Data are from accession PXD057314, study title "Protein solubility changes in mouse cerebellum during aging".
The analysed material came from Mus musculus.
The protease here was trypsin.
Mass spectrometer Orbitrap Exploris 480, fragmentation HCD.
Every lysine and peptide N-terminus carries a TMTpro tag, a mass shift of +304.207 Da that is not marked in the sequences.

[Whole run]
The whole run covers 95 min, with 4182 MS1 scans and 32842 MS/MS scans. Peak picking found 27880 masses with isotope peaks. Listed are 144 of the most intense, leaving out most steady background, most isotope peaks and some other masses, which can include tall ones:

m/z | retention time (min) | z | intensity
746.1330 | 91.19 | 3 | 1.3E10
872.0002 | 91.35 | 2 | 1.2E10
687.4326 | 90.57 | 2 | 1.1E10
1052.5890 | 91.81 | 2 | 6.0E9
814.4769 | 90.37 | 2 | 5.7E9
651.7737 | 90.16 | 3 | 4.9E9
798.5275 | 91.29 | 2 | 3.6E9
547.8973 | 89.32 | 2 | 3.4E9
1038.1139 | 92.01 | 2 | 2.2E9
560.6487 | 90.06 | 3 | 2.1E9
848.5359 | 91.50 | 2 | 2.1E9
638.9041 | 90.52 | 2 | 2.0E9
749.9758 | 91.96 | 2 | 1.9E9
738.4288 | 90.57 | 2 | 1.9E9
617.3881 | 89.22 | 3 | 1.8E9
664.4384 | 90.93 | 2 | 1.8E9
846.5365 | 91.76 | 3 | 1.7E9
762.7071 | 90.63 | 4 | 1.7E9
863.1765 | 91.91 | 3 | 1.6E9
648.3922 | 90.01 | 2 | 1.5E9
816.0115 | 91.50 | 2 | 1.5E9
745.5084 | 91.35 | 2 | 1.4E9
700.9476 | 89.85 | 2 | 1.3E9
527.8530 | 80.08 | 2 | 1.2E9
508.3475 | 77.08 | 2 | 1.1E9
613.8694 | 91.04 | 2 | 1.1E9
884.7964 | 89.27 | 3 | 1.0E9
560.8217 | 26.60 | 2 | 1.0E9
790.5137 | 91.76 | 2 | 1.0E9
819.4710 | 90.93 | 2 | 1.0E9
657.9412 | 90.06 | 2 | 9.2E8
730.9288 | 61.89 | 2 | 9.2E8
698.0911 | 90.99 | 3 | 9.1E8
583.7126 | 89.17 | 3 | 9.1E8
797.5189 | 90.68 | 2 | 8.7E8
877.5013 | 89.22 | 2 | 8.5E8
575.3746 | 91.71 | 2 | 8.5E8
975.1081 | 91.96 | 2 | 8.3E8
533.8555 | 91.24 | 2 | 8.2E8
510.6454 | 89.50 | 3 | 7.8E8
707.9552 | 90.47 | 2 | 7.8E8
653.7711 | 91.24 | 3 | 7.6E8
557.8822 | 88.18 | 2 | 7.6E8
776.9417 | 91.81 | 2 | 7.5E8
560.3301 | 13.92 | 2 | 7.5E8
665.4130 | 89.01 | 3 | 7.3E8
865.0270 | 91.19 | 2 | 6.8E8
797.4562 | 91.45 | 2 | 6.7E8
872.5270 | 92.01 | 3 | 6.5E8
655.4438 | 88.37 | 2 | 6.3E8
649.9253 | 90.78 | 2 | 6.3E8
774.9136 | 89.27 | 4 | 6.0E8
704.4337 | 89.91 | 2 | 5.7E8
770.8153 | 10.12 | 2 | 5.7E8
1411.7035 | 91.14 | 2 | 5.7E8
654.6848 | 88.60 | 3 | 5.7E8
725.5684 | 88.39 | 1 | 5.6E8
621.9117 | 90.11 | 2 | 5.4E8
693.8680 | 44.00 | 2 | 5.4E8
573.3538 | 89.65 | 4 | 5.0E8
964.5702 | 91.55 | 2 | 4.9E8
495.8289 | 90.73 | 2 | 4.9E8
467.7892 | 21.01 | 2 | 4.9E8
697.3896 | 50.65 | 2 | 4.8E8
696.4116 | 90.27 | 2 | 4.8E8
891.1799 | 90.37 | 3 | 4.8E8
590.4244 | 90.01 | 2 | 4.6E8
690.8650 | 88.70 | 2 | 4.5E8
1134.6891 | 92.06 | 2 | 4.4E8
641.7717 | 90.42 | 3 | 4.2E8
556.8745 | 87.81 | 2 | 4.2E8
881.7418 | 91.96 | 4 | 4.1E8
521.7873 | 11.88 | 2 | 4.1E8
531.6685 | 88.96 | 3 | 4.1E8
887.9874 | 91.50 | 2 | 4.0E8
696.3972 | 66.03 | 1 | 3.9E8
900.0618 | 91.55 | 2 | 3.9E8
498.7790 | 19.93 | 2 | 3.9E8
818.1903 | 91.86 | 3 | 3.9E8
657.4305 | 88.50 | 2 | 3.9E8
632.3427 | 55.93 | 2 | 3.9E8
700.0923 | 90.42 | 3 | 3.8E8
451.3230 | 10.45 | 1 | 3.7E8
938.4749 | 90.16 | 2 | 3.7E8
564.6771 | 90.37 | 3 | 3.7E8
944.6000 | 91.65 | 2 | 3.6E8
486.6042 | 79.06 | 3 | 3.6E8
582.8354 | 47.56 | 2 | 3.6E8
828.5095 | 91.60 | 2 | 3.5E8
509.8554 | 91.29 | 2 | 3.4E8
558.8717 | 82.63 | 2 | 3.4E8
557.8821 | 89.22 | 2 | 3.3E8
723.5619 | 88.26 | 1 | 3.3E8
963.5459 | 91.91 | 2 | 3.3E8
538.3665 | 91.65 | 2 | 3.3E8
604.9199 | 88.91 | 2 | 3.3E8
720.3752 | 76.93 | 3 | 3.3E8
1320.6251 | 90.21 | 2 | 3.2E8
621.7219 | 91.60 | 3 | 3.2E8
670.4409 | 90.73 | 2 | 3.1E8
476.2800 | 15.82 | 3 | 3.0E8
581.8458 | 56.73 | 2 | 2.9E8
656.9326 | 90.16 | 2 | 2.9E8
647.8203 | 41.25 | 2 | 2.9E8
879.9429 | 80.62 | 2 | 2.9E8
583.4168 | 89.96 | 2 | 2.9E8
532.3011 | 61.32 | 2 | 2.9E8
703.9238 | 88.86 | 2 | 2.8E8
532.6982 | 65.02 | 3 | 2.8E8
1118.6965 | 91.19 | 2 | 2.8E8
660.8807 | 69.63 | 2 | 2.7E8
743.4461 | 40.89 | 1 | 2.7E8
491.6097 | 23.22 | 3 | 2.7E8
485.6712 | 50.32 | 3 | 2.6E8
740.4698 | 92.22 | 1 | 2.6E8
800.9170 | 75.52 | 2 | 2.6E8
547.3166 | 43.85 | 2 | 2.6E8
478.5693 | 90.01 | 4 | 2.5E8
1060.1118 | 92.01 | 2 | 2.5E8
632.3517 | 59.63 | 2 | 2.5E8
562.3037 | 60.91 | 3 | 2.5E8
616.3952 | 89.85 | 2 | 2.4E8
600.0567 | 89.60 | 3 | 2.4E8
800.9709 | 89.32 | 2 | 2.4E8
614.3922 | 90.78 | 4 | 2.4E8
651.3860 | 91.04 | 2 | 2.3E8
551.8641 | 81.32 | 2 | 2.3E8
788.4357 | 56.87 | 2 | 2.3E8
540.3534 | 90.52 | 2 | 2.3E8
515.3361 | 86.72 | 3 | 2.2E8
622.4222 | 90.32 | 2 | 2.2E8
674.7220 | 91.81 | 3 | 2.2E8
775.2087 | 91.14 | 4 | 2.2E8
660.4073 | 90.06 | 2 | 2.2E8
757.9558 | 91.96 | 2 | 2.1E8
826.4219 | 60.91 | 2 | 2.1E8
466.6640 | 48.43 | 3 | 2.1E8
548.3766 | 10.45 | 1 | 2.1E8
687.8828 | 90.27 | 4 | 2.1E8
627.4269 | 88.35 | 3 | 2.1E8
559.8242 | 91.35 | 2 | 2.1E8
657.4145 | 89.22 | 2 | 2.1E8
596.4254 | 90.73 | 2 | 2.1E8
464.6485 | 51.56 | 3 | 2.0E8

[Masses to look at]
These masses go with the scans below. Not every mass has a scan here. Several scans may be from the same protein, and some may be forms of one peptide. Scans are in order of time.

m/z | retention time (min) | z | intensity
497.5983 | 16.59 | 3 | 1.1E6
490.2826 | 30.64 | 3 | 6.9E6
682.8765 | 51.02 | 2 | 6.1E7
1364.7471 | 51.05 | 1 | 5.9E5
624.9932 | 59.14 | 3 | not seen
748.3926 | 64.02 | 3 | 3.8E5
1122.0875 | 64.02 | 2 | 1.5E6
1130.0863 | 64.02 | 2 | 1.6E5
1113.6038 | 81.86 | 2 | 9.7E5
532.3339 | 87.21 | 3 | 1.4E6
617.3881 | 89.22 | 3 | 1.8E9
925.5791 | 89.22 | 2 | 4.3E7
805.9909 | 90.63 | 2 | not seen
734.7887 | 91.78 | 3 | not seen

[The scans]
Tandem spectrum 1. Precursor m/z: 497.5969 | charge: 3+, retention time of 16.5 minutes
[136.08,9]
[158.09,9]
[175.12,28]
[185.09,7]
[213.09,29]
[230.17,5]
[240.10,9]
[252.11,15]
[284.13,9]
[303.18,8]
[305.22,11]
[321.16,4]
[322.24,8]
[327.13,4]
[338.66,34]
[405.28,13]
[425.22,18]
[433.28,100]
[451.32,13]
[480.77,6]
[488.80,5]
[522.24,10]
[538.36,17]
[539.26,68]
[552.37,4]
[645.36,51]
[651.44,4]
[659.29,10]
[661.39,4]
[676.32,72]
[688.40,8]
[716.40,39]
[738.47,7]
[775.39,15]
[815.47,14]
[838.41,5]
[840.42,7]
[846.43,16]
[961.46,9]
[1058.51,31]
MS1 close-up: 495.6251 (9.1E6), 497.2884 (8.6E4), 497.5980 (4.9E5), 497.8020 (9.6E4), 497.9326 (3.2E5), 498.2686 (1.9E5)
What it could be:
- QPDAVHNSYR (confidence 99%)
From: Oxysterol-binding protein-related protein 1 (Osbpl1a, Q91XL9)
Assigned peaks:
433.28,b1
676.32,y5
539.26,y4
645.36,b3
716.40,b4
338.66,y5^2
1058.51,y9
213.09,internal PD
175.12,y1
425.22,y3
846.43,y7
252.11,internal HN
775.39,y6
815.47,b5
405.28,a1
305.22,whole tag
522.24,y4-NH3
659.29,y5-NH3
158.09,y1-NH3
136.08,imm(Y)
961.46,y8
284.13,internal PDA
688.40,a4
185.09,internal PD-CO
321.16,y2-NH3

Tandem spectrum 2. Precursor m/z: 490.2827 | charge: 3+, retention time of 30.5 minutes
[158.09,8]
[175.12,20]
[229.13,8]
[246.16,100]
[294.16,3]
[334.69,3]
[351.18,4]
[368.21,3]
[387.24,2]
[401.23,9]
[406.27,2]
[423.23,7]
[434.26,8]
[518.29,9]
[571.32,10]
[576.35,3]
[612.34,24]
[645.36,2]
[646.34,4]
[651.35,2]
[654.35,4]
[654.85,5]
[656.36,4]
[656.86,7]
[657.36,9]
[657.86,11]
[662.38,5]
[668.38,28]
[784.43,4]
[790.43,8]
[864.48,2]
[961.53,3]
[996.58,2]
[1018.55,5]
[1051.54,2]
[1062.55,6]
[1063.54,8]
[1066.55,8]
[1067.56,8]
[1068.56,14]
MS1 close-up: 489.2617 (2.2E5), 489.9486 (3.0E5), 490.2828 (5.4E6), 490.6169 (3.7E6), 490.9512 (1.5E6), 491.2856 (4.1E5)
What it could be:
- EGPGRPPLDAR (confidence 99%)
From: SR-related and CTD-associated factor 8 (Scaf8, Q6DID3)
Assigned peaks:
246.16,y2
668.38,y6
612.34,b9^2
175.12,y1
571.32,y5
401.23,b5^2
518.29,y10^2
229.13,y2-NH3
434.26,b1
158.09,y1-NH3
423.23,internal PPLD
1018.55,y10-NH3
784.43,b5-NH3
368.21,internal GPGR
961.53,y9-NH3
334.69,y6^2
645.36,b4
406.27,a1
651.35,y6-NH3
864.48,y8-NH3

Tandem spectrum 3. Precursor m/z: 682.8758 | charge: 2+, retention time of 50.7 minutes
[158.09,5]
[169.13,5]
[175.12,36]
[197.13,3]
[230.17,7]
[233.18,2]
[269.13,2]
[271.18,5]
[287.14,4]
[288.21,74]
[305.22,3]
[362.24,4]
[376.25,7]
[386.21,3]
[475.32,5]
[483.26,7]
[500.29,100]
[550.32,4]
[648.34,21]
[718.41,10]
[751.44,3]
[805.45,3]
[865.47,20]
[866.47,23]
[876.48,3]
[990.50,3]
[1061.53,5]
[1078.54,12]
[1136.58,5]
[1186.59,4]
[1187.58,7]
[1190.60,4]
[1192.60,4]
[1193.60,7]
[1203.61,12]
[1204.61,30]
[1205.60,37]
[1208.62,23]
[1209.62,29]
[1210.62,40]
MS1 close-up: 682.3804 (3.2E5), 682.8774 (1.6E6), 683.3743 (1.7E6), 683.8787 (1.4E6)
What it could be:
- ASSLSDPVER (confidence 90%)
From: Oxysterol-binding protein-related protein 1 (Osbpl1a, Q91XL9)
Assigned peaks:
500.29,y4
175.12,y1
865.47,b6
483.26,y4-NH3
376.25,b1
158.09,y1-NH3
550.32,b3
287.14,y2-NH3
386.21,y3-NH3
305.22,whole tag

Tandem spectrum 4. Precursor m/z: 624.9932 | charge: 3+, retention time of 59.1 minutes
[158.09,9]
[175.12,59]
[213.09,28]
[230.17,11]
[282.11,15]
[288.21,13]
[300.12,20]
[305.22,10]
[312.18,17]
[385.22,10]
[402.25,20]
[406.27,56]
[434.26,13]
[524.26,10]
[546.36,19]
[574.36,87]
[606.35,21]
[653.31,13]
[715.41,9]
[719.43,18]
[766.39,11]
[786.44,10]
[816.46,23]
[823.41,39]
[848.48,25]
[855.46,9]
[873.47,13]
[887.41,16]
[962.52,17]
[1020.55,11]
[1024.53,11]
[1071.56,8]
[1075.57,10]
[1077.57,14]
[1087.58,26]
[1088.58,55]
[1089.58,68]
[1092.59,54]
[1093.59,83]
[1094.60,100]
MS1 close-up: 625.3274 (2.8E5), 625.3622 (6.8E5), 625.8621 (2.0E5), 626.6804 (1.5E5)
What it could be:
- TPAPDSLGLEM[Oxidation]EHR (confidence 99%)
From: Protein prenyltransferase alpha subunit repeat containing 1 (Ptar1, A0A494B9V8)
Assigned peaks:
574.36,b3
175.12,y1
406.27,b1
823.41,y7-CH4SO
300.12,internal PDS
546.36,a3
312.18,y2
887.41,y7
282.11,internal PDS-H2O
653.31,y5-CH4SO
873.47,b6
766.39,y6-CH4SO
524.26,y4-CH4SO
786.44,b5
305.22,whole tag
158.09,y1-NH3
855.46,b6-H2O
Apparently also in the isolation window: ETALENIR [z=2] - y2 288.21, y3 402.25, b3 606.35, y6 715.41, b4 719.43, y7 816.46, b5 848.48, b6 962.52

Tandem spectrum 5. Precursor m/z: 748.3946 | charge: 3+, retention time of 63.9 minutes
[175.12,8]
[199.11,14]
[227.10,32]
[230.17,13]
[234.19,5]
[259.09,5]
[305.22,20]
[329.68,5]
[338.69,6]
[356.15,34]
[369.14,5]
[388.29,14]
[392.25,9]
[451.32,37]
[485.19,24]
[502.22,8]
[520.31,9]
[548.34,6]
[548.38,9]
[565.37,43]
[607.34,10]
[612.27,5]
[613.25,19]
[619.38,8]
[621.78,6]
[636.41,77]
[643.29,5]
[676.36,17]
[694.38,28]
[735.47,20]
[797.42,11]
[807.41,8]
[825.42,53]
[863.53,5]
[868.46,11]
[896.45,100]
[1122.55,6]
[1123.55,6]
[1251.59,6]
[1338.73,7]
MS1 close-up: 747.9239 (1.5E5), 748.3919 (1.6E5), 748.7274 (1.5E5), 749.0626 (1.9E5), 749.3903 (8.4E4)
What it could be:
- SQSSMAPEEEQVANK (confidence 99%)
From: SWI/SNF-related matrix-associated actin-dependent regulator of chromatin subfamily E member 1 (Smarce1, O54941)
Assigned peaks:
896.45,b6
636.41,y3
825.42,b5
565.37,y2
451.32,y1
356.15,internal PEE
227.10,internal PE
694.38,b4
485.19,internal PEEE
735.47,y4
305.22,whole tag
613.25,internal PEEEQ
676.36,b4-H2O
199.11,internal PE-CO
868.46,a6
797.42,a5
607.34,b3
520.31,b2
392.25,b1
807.41,b5-H2O
619.38,y3-NH3
1251.59,b9
1123.55,b8+i
548.34,y2-NH3
1122.55,b8
259.09,internal EE
863.53,y5

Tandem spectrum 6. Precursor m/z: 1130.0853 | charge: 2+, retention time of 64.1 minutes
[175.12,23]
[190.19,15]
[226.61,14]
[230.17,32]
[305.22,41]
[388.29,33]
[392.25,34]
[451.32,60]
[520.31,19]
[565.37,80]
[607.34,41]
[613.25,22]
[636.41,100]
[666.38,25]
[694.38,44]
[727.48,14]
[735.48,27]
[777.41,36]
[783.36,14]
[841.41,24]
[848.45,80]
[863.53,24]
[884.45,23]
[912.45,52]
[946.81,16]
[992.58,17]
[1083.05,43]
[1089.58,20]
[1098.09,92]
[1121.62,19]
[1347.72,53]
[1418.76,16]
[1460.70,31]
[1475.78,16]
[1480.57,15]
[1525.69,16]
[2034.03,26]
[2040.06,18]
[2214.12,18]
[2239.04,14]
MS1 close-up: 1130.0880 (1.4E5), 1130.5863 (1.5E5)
Compared with scan 5, this peptide measures about 15.99 Da heavier. The peaks in common include that scan's b2, b3, b4, y1, y2, y3, y4 and y5. Shifted by that mass: scan 5's b5 to 841.41, b6 to 912.45.
What it could be:
- SQSSM[Oxidation]APEEEQVANK (confidence 99%)
From: SWI/SNF-related matrix-associated actin-dependent regulator of chromatin subfamily E member 1 (Smarce1, O54941)
Assigned peaks:
636.41,y3
1098.09,precursor-CH4SO^2
565.37,y2
848.45,b6-CH4SO
451.32,y1
1347.72,y9
912.45,b6
694.38,b4
607.34,b3
305.22,whole tag
777.41,b5-CH4SO
392.25,b1
1460.70,b11-CH4SO
735.48,y4
666.38,a4
863.53,y5
841.41,b5
884.45,a6
613.25,internal PEEEQ
1121.62,y7
520.31,b2
992.58,y6
1418.76,y10

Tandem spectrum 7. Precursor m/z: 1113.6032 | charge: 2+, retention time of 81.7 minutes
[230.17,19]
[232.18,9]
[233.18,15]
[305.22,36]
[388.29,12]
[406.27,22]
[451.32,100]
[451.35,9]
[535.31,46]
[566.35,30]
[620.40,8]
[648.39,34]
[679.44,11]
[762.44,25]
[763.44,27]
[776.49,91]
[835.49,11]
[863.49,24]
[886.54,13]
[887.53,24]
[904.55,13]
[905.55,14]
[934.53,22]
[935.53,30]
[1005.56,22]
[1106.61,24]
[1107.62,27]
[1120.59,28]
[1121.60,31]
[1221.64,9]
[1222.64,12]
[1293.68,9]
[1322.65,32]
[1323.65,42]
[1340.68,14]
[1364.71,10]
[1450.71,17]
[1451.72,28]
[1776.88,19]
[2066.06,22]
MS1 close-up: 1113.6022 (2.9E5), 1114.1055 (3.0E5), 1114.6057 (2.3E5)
What it could be:
- TELNTAADSDQPLDK (confidence 99%)
From: PAX3- and PAX7-binding protein 1 (Paxbp1, P58501)
Assigned peaks:
451.32,y1
776.49,y4
535.31,b2
1323.65,b10+i
305.22,whole tag
648.39,b3
1322.65,b10
1121.60,b8+i
566.35,y2
1451.72,b11+i
1120.59,b8
1107.62,y7+i
762.44,b4
887.53,y5-NH3
863.49,b5
1106.61,y7
406.27,b1
1005.56,b7
934.53,b6
1450.71,b11
905.55,y5+i
904.55,y5
886.54,y5-H2O
1222.64,y8+i
835.49,a5
679.44,y3
1221.64,y8
620.40,a3

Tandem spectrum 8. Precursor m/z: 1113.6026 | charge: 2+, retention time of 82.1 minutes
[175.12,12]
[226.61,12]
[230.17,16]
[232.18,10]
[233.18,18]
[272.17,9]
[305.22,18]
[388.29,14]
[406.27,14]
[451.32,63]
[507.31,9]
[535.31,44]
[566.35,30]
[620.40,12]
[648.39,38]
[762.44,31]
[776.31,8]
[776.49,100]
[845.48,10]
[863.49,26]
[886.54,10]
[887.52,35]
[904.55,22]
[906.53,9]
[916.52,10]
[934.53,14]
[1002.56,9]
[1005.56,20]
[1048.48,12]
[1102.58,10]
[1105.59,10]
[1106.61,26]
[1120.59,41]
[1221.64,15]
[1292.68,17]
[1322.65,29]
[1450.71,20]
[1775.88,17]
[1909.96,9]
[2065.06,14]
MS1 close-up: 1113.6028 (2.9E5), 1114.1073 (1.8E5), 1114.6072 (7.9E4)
Same precursor as scan 7 and at about the same time. The peaks in common include scan 7's b10, b11, y1, y2, y4, y5, y7 and y8.
What it could be:
- TELNTAADSDQPLDK (confidence 99%)
From: PAX3- and PAX7-binding protein 1 (Paxbp1, P58501)
Assigned peaks:
776.49,y4
451.32,y1
535.31,b2
1120.59,b8
648.39,b3
887.52,y5-NH3
762.44,b4
566.35,y2
1322.65,b10
1106.61,y7
863.49,b5
904.55,y5
1450.71,b11
1005.56,b7
305.22,whole tag
1775.88,b14
1292.68,y9
1221.64,y8
934.53,b6
406.27,b1
620.40,a3
1102.58,b8-H2O
845.48,b5-H2O
886.54,y5-H2O
916.52,b6-H2O
507.31,a2
1002.56,y6-NH3
906.53,a6

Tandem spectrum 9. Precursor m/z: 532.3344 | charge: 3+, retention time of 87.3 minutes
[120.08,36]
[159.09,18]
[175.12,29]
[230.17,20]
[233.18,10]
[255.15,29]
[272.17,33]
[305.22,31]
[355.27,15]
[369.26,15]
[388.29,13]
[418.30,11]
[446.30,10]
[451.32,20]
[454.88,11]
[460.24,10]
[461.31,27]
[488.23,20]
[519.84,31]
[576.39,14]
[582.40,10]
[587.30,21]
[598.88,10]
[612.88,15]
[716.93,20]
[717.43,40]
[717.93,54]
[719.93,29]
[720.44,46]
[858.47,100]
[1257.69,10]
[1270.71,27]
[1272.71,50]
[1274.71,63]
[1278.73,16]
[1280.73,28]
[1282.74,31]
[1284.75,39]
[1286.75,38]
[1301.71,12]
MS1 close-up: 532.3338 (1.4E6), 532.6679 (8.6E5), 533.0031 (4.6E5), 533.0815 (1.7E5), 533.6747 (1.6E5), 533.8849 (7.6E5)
What it could be:
- KPGFWVPR (confidence 99%)
From: Sodium leak channel NALCN (Nalcn, Q8BXR5)
Assigned peaks:
858.47,y7
120.08,imm(F)
272.17,y2
519.84,b4^2
305.22,whole tag
255.15,y2-NH3
175.12,y1
587.30,internal PGFWV
488.23,internal PGFW
159.09,imm(W)
612.88,b5^2
369.26,b1^2
446.30,b3^2

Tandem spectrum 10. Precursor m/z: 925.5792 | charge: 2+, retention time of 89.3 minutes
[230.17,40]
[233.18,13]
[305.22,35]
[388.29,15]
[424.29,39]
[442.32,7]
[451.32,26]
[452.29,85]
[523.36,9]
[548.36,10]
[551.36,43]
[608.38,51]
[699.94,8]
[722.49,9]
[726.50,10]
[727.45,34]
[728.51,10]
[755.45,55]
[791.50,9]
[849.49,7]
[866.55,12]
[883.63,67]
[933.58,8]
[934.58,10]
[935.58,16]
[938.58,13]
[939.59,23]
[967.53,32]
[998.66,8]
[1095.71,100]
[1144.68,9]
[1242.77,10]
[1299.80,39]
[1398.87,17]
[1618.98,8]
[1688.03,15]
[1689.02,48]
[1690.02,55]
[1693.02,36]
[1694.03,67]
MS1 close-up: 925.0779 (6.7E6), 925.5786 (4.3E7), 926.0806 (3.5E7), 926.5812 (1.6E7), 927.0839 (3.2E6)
What it could be:
- FVGFPDKK (confidence 99%)
From: Hyaluronan and proteoglycan link protein 1 (Hapln1, Q9QUP5)
Assigned peaks:
1095.71,y4
452.29,b1
883.63,y2
755.45,b4
608.38,b3
551.36,b2
424.29,a1
1299.80,y6
305.22,whole tag
727.45,a4
967.53,b6
451.32,y1
1398.87,y7
548.36,y4^2
1242.77,y5
523.36,a2
998.66,y3
699.94,y7^2

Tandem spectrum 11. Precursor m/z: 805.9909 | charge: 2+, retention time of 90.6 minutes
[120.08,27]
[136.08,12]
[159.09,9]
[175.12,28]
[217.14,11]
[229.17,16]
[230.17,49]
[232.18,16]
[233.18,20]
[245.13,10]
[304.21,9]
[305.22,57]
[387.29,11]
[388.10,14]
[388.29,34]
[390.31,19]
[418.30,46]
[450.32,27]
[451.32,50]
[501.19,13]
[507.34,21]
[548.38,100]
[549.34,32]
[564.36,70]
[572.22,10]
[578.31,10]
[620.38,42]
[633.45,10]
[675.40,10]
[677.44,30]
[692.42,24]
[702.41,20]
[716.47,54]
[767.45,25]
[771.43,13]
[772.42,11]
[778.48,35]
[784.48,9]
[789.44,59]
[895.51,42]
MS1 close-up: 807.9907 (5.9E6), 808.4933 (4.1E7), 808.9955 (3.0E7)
What it could be:
- LMAFQPAPK (confidence 99%)
From: Pyrroline-5-carboxylate reductase 2 (Pycr2, Q922Q4)
Assigned peaks:
548.38,y2
305.22,whole tag
716.47,y4
451.32,y1
418.30,b1
620.38,b3
895.51,b5
549.34,b2
120.08,imm(F)
767.45,b4
390.31,a1

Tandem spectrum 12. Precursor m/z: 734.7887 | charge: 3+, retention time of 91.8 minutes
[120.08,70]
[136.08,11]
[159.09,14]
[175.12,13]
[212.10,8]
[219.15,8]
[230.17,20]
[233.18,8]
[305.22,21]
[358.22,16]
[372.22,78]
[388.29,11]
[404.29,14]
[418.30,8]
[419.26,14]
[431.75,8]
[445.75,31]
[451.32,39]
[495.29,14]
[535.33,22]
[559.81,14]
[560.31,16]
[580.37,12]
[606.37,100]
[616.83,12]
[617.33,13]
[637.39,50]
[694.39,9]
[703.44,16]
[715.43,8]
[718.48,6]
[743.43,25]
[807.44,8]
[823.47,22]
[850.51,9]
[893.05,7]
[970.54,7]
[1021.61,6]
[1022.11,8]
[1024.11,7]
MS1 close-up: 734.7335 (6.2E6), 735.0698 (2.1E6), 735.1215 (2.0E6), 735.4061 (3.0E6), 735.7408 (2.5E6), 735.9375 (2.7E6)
What it could be:
- NPVMILNELRPGLK (confidence 60%)
From: Double-stranded RNA-specific editase 1 (Adarb1, Q91ZS8), if the peptide is right
Assigned peaks:
451.32,y1
305.22,whole tag
419.26,b1
718.48,y4

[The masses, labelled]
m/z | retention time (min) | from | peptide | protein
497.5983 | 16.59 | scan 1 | QPDAVHNSYR | Osbpl1a
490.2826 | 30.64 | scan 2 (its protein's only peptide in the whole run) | EGPGRPPLDAR | Scaf8 (rests on one peptide)
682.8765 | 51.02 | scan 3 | ASSLSDPVER | Osbpl1a
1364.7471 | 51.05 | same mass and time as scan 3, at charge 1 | ASSLSDPVER | Osbpl1a
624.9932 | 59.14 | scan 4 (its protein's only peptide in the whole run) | TPAPDSLGLEM[Oxidation]EHR | Ptar1 (rests on one peptide)
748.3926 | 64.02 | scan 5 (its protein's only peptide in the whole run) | SQSSMAPEEEQVANK | Smarce1 (rests on one peptide)
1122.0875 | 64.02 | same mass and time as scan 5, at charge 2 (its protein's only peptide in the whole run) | SQSSMAPEEEQVANK | Smarce1 (rests on one peptide)
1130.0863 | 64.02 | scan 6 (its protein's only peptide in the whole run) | SQSSM[Oxidation]APEEEQVANK | Smarce1 (rests on one peptide)
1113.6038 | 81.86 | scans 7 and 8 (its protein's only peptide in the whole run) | TELNTAADSDQPLDK | Paxbp1 (rests on one peptide)
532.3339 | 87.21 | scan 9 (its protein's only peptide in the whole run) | KPGFWVPR | Nalcn (rests on one peptide)
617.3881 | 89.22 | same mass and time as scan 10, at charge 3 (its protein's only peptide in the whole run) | FVGFPDKK | Hapln1 (rests on one peptide)
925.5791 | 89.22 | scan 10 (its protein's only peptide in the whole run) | FVGFPDKK | Hapln1 (rests on one peptide)
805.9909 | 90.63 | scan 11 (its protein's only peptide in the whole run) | LMAFQPAPK | Pycr2 (rests on one peptide)
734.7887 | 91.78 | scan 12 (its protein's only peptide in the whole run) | NPVMILNELRPGLK (uncertain) | Adarb1, if the peptide is right (rests on one peptide)

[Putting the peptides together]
- Scans 1 and 3: 2 peptides of Oxysterol-binding protein-related protein 1 (Osbpl1a, Q91XL9). These scans cover residues 269-278 and 593-602 of its 950 residues.